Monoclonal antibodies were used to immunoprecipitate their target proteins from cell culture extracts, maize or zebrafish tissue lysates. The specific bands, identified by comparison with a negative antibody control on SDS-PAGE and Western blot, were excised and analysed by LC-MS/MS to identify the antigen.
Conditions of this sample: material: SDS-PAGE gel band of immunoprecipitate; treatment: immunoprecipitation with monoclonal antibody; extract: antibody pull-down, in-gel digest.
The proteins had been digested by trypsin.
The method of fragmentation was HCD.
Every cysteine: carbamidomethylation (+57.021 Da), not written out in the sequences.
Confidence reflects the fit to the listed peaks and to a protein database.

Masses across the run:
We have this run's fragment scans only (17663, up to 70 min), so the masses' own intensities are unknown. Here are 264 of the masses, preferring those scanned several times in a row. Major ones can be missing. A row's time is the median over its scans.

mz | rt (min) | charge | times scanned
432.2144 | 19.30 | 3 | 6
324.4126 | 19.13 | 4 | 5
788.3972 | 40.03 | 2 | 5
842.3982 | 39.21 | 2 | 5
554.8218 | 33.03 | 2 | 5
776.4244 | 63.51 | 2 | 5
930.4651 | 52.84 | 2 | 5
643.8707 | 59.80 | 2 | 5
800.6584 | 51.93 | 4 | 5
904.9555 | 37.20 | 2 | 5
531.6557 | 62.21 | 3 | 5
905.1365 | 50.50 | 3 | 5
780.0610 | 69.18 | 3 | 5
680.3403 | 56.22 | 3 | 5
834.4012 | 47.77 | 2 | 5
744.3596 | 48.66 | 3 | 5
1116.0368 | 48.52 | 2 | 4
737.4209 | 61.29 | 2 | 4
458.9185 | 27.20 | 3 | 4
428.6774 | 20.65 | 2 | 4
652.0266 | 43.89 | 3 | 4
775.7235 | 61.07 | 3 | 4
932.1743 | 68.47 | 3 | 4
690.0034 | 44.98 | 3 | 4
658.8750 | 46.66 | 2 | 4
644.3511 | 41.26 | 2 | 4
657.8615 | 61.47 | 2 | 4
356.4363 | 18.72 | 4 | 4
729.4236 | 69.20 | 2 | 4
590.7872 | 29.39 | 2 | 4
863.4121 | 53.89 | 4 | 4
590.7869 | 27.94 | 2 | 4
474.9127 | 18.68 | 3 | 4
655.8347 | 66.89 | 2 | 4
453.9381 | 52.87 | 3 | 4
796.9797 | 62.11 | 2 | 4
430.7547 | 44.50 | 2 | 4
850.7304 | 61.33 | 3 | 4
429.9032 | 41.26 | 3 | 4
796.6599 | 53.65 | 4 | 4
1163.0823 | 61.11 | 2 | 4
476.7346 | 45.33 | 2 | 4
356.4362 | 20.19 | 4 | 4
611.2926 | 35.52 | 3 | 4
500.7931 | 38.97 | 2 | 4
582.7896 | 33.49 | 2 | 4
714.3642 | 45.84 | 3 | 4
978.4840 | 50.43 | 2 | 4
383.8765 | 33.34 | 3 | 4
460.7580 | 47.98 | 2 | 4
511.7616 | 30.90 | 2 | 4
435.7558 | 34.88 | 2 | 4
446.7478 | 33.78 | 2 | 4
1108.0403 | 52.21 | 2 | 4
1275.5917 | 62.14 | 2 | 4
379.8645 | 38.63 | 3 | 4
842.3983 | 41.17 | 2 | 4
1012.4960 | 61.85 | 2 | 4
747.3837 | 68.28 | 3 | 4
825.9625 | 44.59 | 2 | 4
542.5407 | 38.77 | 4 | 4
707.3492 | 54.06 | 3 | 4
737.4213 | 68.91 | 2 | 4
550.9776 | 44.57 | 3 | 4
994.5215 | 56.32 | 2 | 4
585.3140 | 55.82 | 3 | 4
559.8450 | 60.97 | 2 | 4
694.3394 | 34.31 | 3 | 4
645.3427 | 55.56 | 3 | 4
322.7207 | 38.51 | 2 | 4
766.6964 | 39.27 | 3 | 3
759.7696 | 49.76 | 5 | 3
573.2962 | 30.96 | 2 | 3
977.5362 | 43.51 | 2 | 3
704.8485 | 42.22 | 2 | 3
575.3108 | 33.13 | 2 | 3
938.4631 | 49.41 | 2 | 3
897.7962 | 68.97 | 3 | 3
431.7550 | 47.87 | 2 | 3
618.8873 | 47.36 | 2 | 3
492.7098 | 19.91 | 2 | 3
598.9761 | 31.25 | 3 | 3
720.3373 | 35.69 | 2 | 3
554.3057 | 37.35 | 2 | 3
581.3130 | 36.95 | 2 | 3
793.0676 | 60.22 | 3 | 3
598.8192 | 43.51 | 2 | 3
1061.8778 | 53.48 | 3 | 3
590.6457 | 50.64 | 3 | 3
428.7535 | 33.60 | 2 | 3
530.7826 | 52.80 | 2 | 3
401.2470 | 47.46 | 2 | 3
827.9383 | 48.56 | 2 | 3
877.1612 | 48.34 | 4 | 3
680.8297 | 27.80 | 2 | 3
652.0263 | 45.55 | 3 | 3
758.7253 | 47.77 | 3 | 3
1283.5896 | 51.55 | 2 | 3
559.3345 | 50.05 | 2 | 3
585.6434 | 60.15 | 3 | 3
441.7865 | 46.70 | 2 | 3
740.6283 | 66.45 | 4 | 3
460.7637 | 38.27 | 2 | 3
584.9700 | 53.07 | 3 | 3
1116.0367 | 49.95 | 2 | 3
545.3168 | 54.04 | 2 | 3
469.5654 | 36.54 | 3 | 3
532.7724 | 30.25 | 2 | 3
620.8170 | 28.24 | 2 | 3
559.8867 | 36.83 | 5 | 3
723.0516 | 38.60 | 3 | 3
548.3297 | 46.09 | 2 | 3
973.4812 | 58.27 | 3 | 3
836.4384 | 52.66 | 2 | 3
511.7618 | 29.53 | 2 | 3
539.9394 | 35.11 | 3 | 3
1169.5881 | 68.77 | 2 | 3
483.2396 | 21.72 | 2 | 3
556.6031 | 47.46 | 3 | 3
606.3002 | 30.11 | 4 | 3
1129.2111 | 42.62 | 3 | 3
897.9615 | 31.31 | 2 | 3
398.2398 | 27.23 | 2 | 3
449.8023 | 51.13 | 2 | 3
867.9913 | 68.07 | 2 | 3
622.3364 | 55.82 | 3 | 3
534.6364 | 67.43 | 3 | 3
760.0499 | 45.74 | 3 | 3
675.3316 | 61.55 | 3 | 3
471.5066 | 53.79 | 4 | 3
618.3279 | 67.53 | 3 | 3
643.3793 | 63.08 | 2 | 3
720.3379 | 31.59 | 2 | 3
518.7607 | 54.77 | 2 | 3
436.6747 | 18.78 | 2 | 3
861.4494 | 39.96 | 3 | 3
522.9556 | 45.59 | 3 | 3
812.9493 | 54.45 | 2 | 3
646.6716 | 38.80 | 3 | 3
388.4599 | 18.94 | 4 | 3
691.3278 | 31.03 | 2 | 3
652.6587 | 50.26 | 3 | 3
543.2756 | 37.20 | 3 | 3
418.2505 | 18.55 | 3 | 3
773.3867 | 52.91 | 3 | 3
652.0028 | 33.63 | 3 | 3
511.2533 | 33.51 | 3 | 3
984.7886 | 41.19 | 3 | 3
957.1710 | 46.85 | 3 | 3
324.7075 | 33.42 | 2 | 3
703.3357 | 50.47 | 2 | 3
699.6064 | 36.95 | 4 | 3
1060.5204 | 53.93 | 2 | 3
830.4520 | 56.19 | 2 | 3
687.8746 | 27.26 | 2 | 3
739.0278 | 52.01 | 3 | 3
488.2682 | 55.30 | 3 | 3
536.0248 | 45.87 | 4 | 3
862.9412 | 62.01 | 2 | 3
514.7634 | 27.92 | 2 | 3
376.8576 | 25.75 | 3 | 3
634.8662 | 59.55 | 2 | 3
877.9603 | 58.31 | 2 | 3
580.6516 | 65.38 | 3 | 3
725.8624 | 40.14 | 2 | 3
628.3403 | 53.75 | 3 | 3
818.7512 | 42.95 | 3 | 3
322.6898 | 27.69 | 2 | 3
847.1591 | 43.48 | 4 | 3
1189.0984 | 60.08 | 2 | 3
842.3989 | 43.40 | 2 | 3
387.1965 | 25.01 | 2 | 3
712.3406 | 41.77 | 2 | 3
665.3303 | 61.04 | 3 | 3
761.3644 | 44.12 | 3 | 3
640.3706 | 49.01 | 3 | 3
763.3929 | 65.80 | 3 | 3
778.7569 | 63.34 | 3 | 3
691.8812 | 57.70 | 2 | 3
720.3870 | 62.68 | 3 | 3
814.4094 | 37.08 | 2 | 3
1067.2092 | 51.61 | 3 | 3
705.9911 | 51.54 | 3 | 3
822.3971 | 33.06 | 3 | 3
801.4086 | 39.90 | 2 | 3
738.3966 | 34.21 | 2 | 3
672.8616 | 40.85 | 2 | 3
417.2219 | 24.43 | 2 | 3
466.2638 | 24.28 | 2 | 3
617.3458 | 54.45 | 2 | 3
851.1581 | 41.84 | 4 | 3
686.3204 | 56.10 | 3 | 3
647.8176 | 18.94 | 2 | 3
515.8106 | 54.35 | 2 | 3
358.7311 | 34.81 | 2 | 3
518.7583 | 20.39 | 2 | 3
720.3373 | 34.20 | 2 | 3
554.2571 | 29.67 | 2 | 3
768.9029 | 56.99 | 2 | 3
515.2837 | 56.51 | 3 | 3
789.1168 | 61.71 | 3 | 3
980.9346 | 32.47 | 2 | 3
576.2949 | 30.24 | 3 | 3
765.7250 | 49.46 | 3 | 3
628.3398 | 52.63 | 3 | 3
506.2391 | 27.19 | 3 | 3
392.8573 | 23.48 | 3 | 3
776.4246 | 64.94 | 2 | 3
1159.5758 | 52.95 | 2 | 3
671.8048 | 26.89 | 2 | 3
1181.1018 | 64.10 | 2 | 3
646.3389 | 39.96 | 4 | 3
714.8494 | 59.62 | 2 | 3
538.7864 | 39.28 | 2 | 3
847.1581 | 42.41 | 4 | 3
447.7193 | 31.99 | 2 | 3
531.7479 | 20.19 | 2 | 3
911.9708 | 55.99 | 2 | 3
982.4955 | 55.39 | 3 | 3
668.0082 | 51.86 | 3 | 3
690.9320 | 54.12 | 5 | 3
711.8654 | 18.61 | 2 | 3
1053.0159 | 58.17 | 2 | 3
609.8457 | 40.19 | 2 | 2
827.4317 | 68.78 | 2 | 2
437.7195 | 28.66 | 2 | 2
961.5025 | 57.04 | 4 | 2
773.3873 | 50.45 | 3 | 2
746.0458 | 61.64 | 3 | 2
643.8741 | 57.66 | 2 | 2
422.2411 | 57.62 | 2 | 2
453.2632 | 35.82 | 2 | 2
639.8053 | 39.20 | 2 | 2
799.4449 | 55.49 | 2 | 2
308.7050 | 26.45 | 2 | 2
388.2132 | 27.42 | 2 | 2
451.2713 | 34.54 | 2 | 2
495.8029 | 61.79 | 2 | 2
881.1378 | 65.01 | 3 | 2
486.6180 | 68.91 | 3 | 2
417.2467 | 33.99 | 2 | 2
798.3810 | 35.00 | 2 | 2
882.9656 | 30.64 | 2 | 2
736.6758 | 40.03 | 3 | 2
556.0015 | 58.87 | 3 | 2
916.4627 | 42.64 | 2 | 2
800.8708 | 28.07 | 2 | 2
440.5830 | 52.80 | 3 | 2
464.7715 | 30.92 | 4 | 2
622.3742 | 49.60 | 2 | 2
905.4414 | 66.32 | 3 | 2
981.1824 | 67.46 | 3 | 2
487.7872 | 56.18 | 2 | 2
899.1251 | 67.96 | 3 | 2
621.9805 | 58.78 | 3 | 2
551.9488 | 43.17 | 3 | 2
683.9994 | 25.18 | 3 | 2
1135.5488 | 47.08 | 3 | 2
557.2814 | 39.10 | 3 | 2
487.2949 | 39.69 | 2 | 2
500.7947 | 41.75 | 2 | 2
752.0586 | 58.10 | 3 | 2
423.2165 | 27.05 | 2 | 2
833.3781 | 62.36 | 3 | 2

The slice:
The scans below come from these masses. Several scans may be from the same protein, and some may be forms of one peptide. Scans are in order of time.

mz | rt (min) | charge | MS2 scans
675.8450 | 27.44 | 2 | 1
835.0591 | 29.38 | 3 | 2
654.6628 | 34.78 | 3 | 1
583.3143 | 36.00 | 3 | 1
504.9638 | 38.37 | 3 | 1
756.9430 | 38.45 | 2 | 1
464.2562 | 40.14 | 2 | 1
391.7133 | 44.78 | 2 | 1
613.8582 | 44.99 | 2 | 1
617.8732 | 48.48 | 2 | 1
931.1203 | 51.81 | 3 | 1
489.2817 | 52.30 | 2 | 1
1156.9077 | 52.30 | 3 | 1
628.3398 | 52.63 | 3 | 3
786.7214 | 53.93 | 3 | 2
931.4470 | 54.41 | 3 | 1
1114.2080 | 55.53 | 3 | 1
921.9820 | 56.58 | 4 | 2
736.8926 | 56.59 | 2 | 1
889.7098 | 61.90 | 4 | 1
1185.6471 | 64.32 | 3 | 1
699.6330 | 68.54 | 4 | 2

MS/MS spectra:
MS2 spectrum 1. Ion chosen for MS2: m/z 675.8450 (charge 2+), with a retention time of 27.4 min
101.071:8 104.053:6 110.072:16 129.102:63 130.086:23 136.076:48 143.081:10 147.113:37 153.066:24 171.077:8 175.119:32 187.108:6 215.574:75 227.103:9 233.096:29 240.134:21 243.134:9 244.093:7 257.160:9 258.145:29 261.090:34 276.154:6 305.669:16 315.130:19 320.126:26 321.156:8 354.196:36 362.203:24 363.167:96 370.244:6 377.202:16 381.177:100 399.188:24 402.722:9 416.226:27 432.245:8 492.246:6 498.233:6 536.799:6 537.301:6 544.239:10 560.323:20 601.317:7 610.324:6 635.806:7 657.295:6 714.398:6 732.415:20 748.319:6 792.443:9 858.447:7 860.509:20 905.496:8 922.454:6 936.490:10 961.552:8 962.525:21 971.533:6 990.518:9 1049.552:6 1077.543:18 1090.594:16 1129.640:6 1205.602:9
Call: MEETKELITEK
Posterior probability: 99%
Fragment ions:
104.053,imm. M
129.102,y1-H2O+
130.086,y1-NH3+
147.113,y1+
233.096,a2+
258.145,y2-H2O+
261.090,b2+
276.154,y2+
377.202,y3+
536.799,y9-H2O++
537.301,y9-H2O++ isotope
601.317,y10-H2O++
610.324,y10++
714.398,y6-H2O+
732.415,y6+
748.319,b6+
860.509,y7+
961.552,y8+
1090.594,y9+

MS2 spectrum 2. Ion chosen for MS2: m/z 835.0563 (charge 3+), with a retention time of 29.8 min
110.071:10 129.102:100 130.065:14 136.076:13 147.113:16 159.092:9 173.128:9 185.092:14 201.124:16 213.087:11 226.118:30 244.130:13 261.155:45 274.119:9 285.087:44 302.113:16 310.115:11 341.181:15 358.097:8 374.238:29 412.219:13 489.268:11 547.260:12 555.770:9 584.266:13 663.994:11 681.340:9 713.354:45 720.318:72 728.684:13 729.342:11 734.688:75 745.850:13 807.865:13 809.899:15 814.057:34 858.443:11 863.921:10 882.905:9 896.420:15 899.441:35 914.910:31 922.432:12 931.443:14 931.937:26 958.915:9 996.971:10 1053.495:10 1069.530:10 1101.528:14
Call: WDPDKAGDKPHM(+15.99)QTYEVDLNK
Posterior probability: 90%
Fragment ions:
110.071,imm. H
129.102,y1-H2O+
136.076,imm. Y
147.113,y1+
159.092,imm. W
244.130,y2-NH3+
261.155,y2+
274.119,a2+
302.113,b2+
341.181,int PDK
374.238,y3+
412.219,int PDKA
489.268,y4+
555.770,b10++
584.266,int PDKAGD
734.688,y19+++
745.850,y12++
809.899,y13++
899.441,y16-CH4SO++
922.432,y16-H2O++
931.443,y16++
931.937,y16++ isotope
1069.530,y19-CH4SO++
1101.528,y19++

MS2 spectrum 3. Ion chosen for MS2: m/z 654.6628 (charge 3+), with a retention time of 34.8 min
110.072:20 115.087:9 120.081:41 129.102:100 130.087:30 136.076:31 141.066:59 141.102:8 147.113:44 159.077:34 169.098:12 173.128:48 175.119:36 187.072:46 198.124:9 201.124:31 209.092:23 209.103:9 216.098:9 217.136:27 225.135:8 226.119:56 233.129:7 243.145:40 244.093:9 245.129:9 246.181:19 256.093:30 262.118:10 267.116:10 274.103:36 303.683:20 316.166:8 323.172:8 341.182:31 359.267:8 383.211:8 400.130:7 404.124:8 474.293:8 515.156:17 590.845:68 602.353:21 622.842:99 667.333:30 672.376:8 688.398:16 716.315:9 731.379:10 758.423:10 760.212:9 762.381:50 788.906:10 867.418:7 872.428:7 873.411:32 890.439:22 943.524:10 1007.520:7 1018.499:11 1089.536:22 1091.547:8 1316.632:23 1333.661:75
Call: ADSINKPFAQQCQDLVK
Posterior probability: 99%
Fragment ions:
120.081,imm. F
129.102,y1-H2O+
130.087,y1-NH3+
147.113,y1+
159.077,a2+
187.072,b2+
246.181,y2+
256.093,b3-H2O+
274.103,b3+
316.166,int PFA
359.267,y3+
404.124,int CQD
474.293,y4+
602.353,y5+
667.333,y11++
731.379,y12++
762.381,y6+
872.428,y7-H2O+
873.411,y7-NH3+
890.439,y7+
1018.499,y8+
1089.536,y9+
1316.632,y11-NH3+
1333.661,y11+

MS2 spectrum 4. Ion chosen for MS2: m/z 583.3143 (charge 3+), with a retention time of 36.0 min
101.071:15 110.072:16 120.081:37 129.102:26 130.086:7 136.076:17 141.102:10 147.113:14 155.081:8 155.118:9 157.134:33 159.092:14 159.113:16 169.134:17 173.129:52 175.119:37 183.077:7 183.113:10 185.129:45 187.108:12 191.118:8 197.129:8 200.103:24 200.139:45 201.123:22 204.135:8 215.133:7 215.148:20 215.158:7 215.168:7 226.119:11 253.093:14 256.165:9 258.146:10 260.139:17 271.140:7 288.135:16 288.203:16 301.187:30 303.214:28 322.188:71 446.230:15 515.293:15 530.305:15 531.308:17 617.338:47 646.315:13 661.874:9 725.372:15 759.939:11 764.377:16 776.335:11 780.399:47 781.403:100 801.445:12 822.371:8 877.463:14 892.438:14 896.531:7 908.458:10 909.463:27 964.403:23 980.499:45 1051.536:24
Call: SVLPPDGNGSPVLPDKR
Posterior probability: 90%
Fragment ions:
159.113,a2+
175.119,y1+
187.108,b2+
303.214,y2+
515.293,y4+

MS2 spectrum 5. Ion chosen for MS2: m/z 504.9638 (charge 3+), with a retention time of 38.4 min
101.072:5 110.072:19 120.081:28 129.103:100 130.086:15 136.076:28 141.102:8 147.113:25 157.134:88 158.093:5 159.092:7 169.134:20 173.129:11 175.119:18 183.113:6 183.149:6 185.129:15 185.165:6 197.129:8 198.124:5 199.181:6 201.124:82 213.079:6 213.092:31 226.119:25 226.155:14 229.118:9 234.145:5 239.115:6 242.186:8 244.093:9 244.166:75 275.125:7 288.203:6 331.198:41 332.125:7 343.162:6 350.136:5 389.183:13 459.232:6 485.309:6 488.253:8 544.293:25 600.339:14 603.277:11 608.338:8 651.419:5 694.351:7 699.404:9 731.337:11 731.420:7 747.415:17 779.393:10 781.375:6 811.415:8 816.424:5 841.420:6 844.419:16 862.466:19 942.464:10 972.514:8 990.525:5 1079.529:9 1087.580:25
Call: AIIKPQYVDQIPK
Posterior probability: 99%
Fragment ions:
101.072,imm. Q
129.103,y1-H2O+
130.086,y1-NH3+
136.076,imm. Y
147.113,y1+
157.134,a2+
185.129,b2+
226.155,y2-H2O+
244.166,y2+
343.162,int VDQ
389.183,int PQY
485.309,y4+
488.253,int PQYV
544.293,y9++
600.339,y5+
603.277,int PQYVD
608.338,y10++
651.419,b6+
699.404,y6+
731.337,int PQYVDQ
862.466,y7+
972.514,y8-H2O+
990.525,y8+
1087.580,y9+

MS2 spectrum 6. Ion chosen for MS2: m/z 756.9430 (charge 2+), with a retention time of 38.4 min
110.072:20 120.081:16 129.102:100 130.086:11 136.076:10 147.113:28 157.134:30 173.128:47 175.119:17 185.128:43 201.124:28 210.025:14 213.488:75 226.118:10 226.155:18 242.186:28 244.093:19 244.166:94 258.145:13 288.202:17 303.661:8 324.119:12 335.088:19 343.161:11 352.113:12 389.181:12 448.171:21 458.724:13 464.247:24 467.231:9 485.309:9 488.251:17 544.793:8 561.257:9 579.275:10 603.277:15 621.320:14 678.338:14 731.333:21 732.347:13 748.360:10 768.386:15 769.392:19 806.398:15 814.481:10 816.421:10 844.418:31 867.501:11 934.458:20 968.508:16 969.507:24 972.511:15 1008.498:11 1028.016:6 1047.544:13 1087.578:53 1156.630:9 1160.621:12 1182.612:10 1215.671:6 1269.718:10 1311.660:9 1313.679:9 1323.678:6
Same neutral mass as scan 5, in a different charge state and at about the same time. The peaks in common include scan 5's b2+, y1+, y2+, y4+ and y9+.
Call: AIIKPQYVDQIPK
Posterior probability: 99%
Fragment ions:
129.102,y1-H2O+
130.086,y1-NH3+
136.076,imm. Y
147.113,y1+
157.134,a2+
185.128,b2+
226.155,y2-H2O+
244.166,y2+
343.161,int VDQ
389.181,int PQY
485.309,y4+
488.251,int PQYV
603.277,int PQYVD
731.333,int PQYVDQ
814.481,b7+
972.511,y8-H2O+
1087.578,y9+
1156.630,b10+
1215.671,y10+
1269.718,b11+

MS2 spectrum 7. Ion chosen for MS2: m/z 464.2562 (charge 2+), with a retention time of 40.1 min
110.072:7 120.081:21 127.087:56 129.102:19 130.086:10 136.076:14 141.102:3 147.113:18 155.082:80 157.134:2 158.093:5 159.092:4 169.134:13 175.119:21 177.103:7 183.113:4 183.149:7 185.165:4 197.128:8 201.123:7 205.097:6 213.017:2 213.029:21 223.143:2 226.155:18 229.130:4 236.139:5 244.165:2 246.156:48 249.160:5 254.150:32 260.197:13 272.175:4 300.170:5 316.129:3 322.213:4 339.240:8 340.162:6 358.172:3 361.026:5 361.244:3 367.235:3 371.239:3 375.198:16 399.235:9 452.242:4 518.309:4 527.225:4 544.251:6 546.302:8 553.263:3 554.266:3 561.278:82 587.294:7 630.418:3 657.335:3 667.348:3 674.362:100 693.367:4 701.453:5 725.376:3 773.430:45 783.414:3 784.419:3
Call: GPVLWEAR
Posterior probability: 99%
Fragment ions:
127.087,a2+
155.082,b2+
158.093,y1-NH3+
159.092,imm. W
169.134,int PV-CO
175.119,y1+
197.128,int PV
226.155,a3+
229.130,y2-NH3+
236.139,b3-H2O+
246.156,y2+
254.150,b3+
272.175,int LW-CO
300.170,int LW
316.129,int WE
339.240,a4+
358.172,y3-NH3+
367.235,b4+
375.198,y3+
544.251,y4-NH3+
561.278,y4+
657.335,y5-NH3+
674.362,y5+
773.430,y6+

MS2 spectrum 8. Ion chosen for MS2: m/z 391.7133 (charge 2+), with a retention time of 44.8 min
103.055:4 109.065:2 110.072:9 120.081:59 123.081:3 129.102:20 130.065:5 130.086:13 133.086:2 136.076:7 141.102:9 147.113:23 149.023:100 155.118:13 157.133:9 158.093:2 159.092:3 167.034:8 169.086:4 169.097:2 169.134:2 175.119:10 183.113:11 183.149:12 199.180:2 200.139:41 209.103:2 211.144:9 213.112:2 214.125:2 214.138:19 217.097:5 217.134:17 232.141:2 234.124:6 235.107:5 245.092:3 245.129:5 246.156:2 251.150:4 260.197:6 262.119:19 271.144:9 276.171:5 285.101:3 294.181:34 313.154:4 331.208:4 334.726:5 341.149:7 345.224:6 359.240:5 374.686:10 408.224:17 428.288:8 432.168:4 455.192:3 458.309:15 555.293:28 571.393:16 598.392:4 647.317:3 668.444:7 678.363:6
Call: unassigned

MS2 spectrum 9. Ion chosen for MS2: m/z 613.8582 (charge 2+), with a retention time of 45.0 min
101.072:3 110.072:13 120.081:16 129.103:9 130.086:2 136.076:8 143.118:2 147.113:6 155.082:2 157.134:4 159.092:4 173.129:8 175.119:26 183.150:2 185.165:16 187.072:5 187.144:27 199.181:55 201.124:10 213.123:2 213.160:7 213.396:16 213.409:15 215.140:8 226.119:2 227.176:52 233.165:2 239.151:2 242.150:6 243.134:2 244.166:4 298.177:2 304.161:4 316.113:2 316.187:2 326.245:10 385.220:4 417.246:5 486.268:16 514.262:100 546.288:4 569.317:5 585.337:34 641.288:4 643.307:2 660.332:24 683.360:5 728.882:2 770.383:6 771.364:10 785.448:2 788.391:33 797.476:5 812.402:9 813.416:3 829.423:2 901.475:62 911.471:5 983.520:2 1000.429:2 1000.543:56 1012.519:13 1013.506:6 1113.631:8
Call: ILVLQNELER
Posterior probability: 99%
Fragment ions:
101.072,imm. Q
175.119,y1+
185.165,int LV-CO
199.181,a2+
213.160,int LV
215.140,int EL-CO
227.176,b2+
242.150,int LQ
243.134,int EL
304.161,y2+
326.245,b3+
417.246,y3+
546.288,y4+
643.307,y5-NH3+
660.332,y5+
770.383,y6-H2O+
771.364,y6-NH3+
788.391,y6+
901.475,y7+
983.520,y8-NH3+
1000.543,y8+
1113.631,y9+

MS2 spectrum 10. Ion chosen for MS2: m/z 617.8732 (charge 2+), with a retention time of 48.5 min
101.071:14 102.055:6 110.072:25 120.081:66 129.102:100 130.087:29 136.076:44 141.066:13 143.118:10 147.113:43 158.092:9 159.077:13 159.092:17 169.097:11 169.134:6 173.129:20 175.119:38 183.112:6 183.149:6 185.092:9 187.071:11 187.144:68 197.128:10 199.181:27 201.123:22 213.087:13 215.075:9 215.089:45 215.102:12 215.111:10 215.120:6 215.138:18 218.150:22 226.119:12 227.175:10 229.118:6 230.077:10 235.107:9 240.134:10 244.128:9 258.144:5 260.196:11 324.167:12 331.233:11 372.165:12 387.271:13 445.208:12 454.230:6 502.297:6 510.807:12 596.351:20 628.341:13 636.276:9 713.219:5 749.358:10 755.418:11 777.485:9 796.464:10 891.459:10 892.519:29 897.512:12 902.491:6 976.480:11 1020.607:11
Call: TLKDFVTVLAK
Posterior probability: 99%
Fragment ions:
120.081,imm. F
129.102,y1-H2O+
130.087,y1-NH3+
147.113,y1+
187.144,a2+
197.128,b2-H2O+
201.123,y2-NH3+
215.138,b2+
218.150,y2+
331.233,y3+
502.297,y9-NH3++
510.807,y9++
777.485,y7+
892.519,y8+
1020.607,y9+

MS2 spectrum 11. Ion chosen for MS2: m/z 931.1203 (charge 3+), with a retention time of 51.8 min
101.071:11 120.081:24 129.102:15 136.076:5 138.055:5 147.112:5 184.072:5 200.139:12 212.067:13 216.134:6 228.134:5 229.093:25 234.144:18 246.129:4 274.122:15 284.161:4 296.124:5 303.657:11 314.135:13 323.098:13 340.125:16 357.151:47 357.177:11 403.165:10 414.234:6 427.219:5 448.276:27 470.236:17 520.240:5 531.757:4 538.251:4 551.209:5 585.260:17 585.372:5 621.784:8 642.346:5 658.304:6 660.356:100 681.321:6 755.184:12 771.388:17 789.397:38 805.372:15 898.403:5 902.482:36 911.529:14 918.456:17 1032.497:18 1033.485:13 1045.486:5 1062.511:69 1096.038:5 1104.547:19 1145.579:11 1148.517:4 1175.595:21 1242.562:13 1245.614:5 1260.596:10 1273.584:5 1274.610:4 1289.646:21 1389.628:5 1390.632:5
Call: NNQLDPTSKEDFLNICIEPDTISK
Posterior probability: 99%
Fragment ions:
101.071,imm. Q
120.081,imm. F
129.102,y1-H2O+
147.112,y1+
200.139,int LN-CO
212.067,b2-NH3+
216.134,y2-H2O+
228.134,int LN
229.093,b2+
234.144,y2+
246.129,int IC-CO
274.122,int IC
296.124,int DPT-H2O
314.135,int DPT
340.125,b3-NH3+
357.151,b3+
357.177,int QLD
403.165,int CIE
414.234,int PTSK
427.219,int LDPT
448.276,y4+
470.236,b4+
520.240,int KEDF
531.757,y9++
585.260,b5+
621.784,b11++
642.346,y6-H2O+
658.304,int PTSKED
660.356,y6+
771.388,y7-H2O+
789.397,y7+
902.482,y8+
1045.486,y9-NH3+
1062.511,y9+
1175.595,y10+
1242.562,b11+
1289.646,y11+
1389.628,b12+
1390.632,b12+ isotope

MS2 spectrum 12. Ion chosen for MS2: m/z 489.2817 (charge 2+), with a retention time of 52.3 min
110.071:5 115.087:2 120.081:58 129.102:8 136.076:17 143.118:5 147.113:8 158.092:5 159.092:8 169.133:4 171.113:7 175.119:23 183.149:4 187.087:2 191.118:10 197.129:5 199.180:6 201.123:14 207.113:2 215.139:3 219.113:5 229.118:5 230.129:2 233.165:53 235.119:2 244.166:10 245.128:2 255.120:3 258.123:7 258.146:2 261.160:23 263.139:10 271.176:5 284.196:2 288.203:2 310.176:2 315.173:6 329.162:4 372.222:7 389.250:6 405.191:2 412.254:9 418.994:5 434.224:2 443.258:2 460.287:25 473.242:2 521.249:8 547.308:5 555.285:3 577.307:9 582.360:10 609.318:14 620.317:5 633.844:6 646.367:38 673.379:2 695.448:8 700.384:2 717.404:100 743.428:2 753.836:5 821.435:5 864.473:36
Call: IFAWATLR
Posterior probability: 99%
Fragment ions:
120.081,imm. F
158.092,y1-NH3+
159.092,imm. W
175.119,y1+
191.118,int FA-CO
197.129,int TL-H2O
215.139,int TL
219.113,int FA
230.129,int AW-CO
233.165,a2+
258.123,int AW
261.160,b2+
271.176,y2-NH3+
288.203,y2+
315.173,y5-NH3++
329.162,int AWA
372.222,y3-NH3+
389.250,y3+
405.191,int FAW
443.258,y4-NH3+
460.287,y4+
646.367,y5+
700.384,y6-NH3+
717.404,y6+
864.473,y7+
Probable co-eluting peptide: LGLLGLPAPK, charge 2, m/z 489.82; its peaks: y1+ 147.113, b2+ 171.113, y2+ 244.166, b3+ 284.196, y4+ 412.254, y6+ 582.360, y7+ 695.448

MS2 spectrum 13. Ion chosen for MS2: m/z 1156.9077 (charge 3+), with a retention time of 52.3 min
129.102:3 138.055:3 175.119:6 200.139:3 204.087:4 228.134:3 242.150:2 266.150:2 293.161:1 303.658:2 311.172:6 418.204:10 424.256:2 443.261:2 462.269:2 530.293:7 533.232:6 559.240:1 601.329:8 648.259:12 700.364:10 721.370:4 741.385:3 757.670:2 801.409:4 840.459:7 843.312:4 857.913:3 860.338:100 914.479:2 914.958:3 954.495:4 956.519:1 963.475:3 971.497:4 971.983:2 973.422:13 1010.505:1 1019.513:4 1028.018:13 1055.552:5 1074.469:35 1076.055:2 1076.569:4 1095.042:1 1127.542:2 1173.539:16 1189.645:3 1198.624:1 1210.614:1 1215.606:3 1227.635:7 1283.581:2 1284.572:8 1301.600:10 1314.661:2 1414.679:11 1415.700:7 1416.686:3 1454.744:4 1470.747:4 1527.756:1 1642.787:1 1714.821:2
Call: KINSSPNVNTTASGVEDLNIIQVTIPDDDNER
Posterior probability: 99%
Fragment ions:
175.119,y1+
200.139,int IN-CO
228.134,int IN
242.150,int IQ
311.172,int PNV
418.204,y3+
443.261,b4+
530.293,b5+
533.232,y4+
648.259,y5+
741.385,b7+
840.459,b8+
843.312,y7-NH3+
857.913,b17++
860.338,y7+
954.495,b9+
973.422,y8+
1019.513,b20-NH3++
1028.018,b20++
1055.552,b10+
1074.469,y9+
1076.055,b21-NH3++
1173.539,y10+
1210.614,b12-NH3+
1227.635,b12+
1283.581,y11-H2O+
1284.572,y11-NH3+
1301.600,y11+
1314.661,b13+
1414.679,y12+
1470.747,b15+
1527.756,y13+
1714.821,b17+
Probable co-eluting peptide: GAMPPAPVPAGTPAPPGPATMM(+15.99)PDGTLGLTPPTTER, charge 3, m/z 1156.57; its peaks: y6+ 700.364, b8+ 721.370, y7+ 801.409, y14+ 1454.744

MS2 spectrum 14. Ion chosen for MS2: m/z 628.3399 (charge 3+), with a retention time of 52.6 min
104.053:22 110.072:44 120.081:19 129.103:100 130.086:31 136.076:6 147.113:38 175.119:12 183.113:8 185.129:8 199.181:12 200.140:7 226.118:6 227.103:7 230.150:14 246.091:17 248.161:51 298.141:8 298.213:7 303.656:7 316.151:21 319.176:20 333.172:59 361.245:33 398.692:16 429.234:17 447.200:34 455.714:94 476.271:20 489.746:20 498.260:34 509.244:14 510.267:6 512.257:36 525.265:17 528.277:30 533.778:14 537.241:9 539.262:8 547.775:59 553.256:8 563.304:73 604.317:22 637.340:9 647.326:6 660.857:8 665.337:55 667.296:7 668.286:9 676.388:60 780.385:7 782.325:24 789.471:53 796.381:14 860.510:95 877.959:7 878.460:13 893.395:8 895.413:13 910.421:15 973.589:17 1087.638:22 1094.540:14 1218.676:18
Call: no peptide assigned

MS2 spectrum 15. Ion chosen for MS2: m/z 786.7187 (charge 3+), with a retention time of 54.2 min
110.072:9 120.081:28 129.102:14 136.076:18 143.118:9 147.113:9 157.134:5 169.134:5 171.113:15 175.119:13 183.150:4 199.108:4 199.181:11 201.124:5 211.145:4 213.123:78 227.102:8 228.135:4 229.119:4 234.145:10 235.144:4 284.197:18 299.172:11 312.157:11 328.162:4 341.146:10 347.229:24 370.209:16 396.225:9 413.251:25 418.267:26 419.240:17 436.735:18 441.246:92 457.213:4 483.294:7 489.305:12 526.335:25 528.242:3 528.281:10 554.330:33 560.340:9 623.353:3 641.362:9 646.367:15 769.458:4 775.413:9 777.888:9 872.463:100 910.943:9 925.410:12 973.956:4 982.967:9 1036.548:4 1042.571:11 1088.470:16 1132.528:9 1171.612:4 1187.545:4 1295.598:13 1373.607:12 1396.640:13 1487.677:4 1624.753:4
Call: FEAHPN(+0.98)DLYVEGLPENIPFR
Posterior probability: 85%
Fragment ions:
110.072,imm. H
120.081,imm. F
136.076,imm. Y
175.119,y1+
341.146,int PEN
419.240,y3+
436.735,y7++
646.367,y5+
775.413,y6+
872.463,y7+
925.410,b8+
1042.571,y9+
1088.470,b9+
1171.612,y10+
1187.545,b10+
1373.607,b12+

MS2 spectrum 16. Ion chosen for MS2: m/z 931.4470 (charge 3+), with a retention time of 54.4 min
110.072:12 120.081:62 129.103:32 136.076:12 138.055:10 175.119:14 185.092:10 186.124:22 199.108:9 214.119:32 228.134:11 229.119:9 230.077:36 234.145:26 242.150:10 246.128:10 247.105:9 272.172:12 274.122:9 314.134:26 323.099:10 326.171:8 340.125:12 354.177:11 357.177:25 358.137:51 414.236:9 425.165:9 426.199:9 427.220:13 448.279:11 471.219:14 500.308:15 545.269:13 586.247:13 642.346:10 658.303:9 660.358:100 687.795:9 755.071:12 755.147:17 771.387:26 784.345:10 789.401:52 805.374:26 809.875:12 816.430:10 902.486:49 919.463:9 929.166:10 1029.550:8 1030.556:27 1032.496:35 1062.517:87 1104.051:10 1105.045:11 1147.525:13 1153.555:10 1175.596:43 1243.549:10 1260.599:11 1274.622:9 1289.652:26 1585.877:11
Relative to scan 11, this peptide measures about 0.98 Da heavier. The peaks in common include that scan's y2+, y4+, y6+, y7+, y8+, y9+, y10+ and y11+. Moved by the same mass: that scan's b2+ to 230.077, b3+ to 358.137, b4+ to 471.219, b5+ to 586.247, b11+ to 1243.549.
Call: N(+0.98)NQLDPTSKEDFLNICIEPDTISK
Posterior probability: 70%
Could also be: NN(+0.98)QLDPTSKEDFLNICIEPDTISK (confidence 30%)
These differ only in where the modification sits.
Fragment ions (best match):
120.081,imm. F
129.103,y1-H2O+
199.108,int PT
228.134,int LN
229.119,int LD
230.077,b2+
234.145,y2+
242.150,int QL
246.128,int IC-CO
274.122,int IC
314.134,int DPT
326.171,int LDP
340.125,b3-H2O+
357.177,int QLD
358.137,b3+
414.236,int PTSK
427.220,int LDPT
448.279,y4+
471.219,b4+
586.247,b5+
642.346,y6-H2O+
658.303,int PTSKED
660.358,y6+
771.387,y7-H2O+
784.345,b7+
789.401,y7+
902.486,y8+
1062.517,y9+
1104.051,y19++
1175.596,y10+
1243.549,b11+
1289.652,y11+

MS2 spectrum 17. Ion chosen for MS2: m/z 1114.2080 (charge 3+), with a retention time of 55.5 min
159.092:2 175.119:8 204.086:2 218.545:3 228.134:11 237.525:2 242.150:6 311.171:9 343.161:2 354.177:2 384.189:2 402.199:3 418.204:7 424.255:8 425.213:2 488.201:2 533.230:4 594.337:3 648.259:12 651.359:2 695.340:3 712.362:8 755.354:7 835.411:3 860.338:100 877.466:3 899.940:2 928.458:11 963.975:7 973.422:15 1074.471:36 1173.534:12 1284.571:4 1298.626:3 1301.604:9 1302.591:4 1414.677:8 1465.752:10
Compared with scan 13, this peptide measures about 128.10 Da lighter. The peaks in common include scan 13's y4+, y5+, y7+, y8+, y9+, y10+, y11+ and y12+. Moved by the same mass: that scan's b5+ to 402.199 (b4+ here), b8+ to 712.362 (b7+ here).
Call: INSSPNVNTTASGVEDLNIIQVTIPDDDNER
Posterior probability: 90%
Fragment ions:
175.119,y1+
228.134,b2+
242.150,int IQ
311.171,int PNV
343.161,int DLN
384.189,b4-H2O+
402.199,b4+
418.204,y3+
425.213,int PNVN
533.230,y4+
648.259,y5+
695.340,b7-NH3+
712.362,b7+
860.338,y7+
973.422,y8+
1074.471,y9+
1173.534,y10+
1284.571,y11-NH3+
1301.604,y11+
1414.677,y12+

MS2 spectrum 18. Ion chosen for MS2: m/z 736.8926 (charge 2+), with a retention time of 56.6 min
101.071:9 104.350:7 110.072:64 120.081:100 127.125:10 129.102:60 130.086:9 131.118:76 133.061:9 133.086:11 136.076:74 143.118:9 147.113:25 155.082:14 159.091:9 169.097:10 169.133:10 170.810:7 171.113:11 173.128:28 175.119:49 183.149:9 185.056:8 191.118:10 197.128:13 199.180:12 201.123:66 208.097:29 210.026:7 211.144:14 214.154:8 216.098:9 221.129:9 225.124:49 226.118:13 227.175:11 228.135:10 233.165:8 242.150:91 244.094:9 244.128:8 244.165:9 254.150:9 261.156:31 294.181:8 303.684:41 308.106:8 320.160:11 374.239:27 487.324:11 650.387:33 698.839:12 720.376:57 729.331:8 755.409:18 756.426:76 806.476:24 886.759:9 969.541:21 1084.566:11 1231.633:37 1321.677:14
Call: LQFDYGVYLLNK
Posterior probability: 99%
Fragment ions:
101.071,imm. Q
120.081,imm. F
129.102,y1-H2O+
130.086,y1-NH3+
136.076,imm. Y
147.113,y1+
214.154,a2+
225.124,b2-NH3+
242.150,b2+
244.128,y2-NH3+
261.156,y2+
320.160,int YGV
374.239,y3+
487.324,y4+
650.387,y5+
806.476,y7+
969.541,y8+
1084.566,y9+
1231.633,y10+

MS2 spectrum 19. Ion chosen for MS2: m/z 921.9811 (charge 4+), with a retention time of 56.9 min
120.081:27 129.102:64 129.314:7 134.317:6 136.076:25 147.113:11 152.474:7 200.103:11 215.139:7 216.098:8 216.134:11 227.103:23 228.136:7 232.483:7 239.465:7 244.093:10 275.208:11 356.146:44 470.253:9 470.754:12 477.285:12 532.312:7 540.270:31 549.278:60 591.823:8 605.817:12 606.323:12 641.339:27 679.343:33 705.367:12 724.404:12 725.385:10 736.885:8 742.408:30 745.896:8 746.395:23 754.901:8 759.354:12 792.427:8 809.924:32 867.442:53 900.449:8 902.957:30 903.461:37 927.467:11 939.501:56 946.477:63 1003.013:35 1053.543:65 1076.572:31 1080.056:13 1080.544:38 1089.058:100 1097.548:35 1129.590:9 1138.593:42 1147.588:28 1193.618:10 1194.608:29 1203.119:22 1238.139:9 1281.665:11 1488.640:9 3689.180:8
Call: QSKPVTTPEEIAQVATISAN(+0.98)GDKEIGNIISDAMKK
Posterior probability: 98%
Fragment ions:
129.102,y1-H2O+
147.113,y1+
200.103,int AQ
215.139,int TI
216.098,b2+
216.134,int SK
227.103,int PE
228.136,int QV
244.093,int AN(+0.98)G
275.208,y2+
356.146,int PEE
477.285,y4+
540.270,b10-H2O++
549.278,b10++
605.817,b11++
606.323,b11++ isotope
641.339,b12++
679.343,y6+
705.367,b13++
724.404,b7-H2O+
725.385,b7-NH3+
742.408,b7+
745.896,b14-H2O++
746.395,b14-NH3++
754.901,b14++
792.427,y7+
809.924,y15++
867.442,y16++
902.957,y17++
903.461,y17++ isotope
927.467,b27+++
946.477,y18++
1003.013,y19++
1053.543,y20++
1076.572,y10+
1080.056,y21-H2O++
1080.544,y21-NH3++
1089.058,y21++
1097.548,b10+
1129.590,y22-H2O++
1138.593,y22++
1238.139,y24++
1281.665,b12+

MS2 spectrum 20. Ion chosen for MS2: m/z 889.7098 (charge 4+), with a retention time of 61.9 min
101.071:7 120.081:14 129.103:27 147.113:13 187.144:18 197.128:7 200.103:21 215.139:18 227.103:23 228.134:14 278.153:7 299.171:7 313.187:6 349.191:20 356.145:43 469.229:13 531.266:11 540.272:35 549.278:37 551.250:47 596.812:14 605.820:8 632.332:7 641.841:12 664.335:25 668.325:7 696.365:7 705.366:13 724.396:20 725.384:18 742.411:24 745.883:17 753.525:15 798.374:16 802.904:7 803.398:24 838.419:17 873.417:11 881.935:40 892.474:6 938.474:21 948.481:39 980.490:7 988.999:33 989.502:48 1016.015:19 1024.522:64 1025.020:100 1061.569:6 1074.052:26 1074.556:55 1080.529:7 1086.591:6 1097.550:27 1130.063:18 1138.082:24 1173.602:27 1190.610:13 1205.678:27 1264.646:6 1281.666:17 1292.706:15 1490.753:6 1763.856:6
Relative to scan 19, the neutral mass is about 129.09 Da lighter. Shared peaks include that scan's b7+, b10+, b10++, b11++, b12+, b13++ and y1+. Moved by the same mass, divided by the ion's charge: that scan's y16++ to 802.904 (y15++ here), y17++ to 838.419 (y16++ here), y18++ to 881.935 (y17++ here), y19++ to 938.474 (y18++ here), y20++ to 988.999 (y19++ here).
Call: QSKPVTTPEEIAQVATISANGDKEIGNIISDAMK
Posterior probability: 99%
Fragment ions:
101.071,a1+
129.103,y1-H2O+
147.113,y1+
187.144,int TI-CO
197.128,int PV
200.103,int AQ
215.139,int TI
227.103,int PE
228.134,int QV
278.153,y2+
299.171,int AQV
313.187,int SKP
349.191,y3+
356.145,int PEE
469.229,int PEEI
540.272,b10-H2O++
549.278,b10++
551.250,y5+
596.812,b11-H2O++
605.820,b11++
632.332,b12-H2O++
664.335,y6+
668.325,int PEEIAQ
696.365,b13-H2O++
705.366,b13++
724.396,b7-H2O+
725.384,b7-NH3+
742.411,b7+
745.883,y14++
802.904,y15++
838.419,y16++
873.417,y17-NH3++
881.935,y17++
938.474,y18++
948.481,y9+
980.490,y19-NH3++
988.999,y19++
989.502,y19++ isotope
1016.015,y20-NH3++
1024.522,y20++
1025.020,b20-NH3++
1061.569,y10+
1074.052,y21++
1074.556,y21++ isotope
1080.529,b10-NH3+
1097.550,b10+
1138.082,y22++
1173.602,y23++
1190.610,y11+
1264.646,b12-NH3+
1281.666,b12+
1490.753,y14+

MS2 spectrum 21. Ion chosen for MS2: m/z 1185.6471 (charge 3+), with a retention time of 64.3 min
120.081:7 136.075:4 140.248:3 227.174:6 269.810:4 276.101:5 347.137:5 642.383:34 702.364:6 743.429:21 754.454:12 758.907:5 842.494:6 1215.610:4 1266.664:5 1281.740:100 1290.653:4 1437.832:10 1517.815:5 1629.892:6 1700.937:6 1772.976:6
Call: LLLADENGHVGGLNLLAAGAM(+15.99)AGVPAASLVTPADVIK
Posterior probability: 90%
Fragment ions:
227.174,b2+
276.101,int GAM(+15.99)
347.137,int AGAM(+15.99)
642.383,y6+
702.364,b14++
743.429,y7+
758.907,b15++
842.494,y8+
1281.740,y13+
1437.832,y15+
1629.892,b16+
1700.937,b17+

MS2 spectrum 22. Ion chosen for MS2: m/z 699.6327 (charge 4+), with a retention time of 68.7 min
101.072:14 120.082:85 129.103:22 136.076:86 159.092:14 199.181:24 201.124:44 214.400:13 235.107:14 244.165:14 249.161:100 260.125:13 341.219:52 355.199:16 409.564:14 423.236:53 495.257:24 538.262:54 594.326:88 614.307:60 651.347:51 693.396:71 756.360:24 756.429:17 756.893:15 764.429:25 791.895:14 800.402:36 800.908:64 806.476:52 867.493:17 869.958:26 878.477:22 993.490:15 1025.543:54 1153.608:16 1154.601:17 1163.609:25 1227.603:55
Call: unassigned

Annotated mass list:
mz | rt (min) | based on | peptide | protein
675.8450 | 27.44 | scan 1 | MEETKELITEK | FAM210A
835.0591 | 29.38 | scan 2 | WDPDKAGDKPHM(+15.99)QTYEVDLNK | SDHB
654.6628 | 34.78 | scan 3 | ADSINKPFAQQCQDLVK | SMPD4
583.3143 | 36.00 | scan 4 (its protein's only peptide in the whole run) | SVLPPDGNGSPVLPDKR | ARL6IP6 (rests on one peptide)
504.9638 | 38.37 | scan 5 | AIIKPQYVDQIPK | ABCE1
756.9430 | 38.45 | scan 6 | AIIKPQYVDQIPK | ABCE1
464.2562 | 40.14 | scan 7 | GPVLWEAR | NRM
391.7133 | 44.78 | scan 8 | unlabelled | -
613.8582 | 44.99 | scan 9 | ILVLQNELER | UVRAG
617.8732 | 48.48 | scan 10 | TLKDFVTVLAK | QSOX2
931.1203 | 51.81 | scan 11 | NNQLDPTSKEDFLNICIEPDTISK | AGK
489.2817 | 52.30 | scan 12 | IFAWATLR | GPAT4
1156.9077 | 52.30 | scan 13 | KINSSPNVNTTASGVEDLNIIQVTIPDDDNER | GTF2I
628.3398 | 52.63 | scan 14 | unlabelled | -
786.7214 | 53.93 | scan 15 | FEAHPN(+0.98)DLYVEGLPENIPFR | GTF2I
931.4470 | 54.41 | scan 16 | N(+0.98)NQLDPTSKEDFLNICIEPDTISK (site uncertain) | AGK
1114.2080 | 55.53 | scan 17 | INSSPNVNTTASGVEDLNIIQVTIPDDDNER | GTF2I
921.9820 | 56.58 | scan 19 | QSKPVTTPEEIAQVATISAN(+0.98)GDKEIGNIISDAMKK | HSPD1
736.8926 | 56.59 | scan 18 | LQFDYGVYLLNK | UVRAG
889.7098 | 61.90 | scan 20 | QSKPVTTPEEIAQVATISANGDKEIGNIISDAMK | HSPD1
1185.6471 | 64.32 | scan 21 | LLLADENGHVGGLNLLAAGAM(+15.99)AGVPAASLVTPADVIK | SLC25A12
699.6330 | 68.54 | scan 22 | unlabelled | -

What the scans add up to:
- Scans 9 and 18: 2 peptides of UV radiation resistance-associated gene protein (UVRAG, Q9P2Y5, Homo sapiens). These scans cover residues 244-253 and 420-431 of its 699 residues.
- Scans 13, 15 and 17: 3 peptides of General transcription factor II-I (GTF2I, P78347, Homo sapiens). These scans cover residues 495-514 and 827-858 of its 998 residues.
- Scans 19 and 20: 2 peptides of 60 kDa heat shock protein, mitochondrial (HSPD1, P10809, Homo sapiens). These scans cover residues 158-192 of its 573 residues.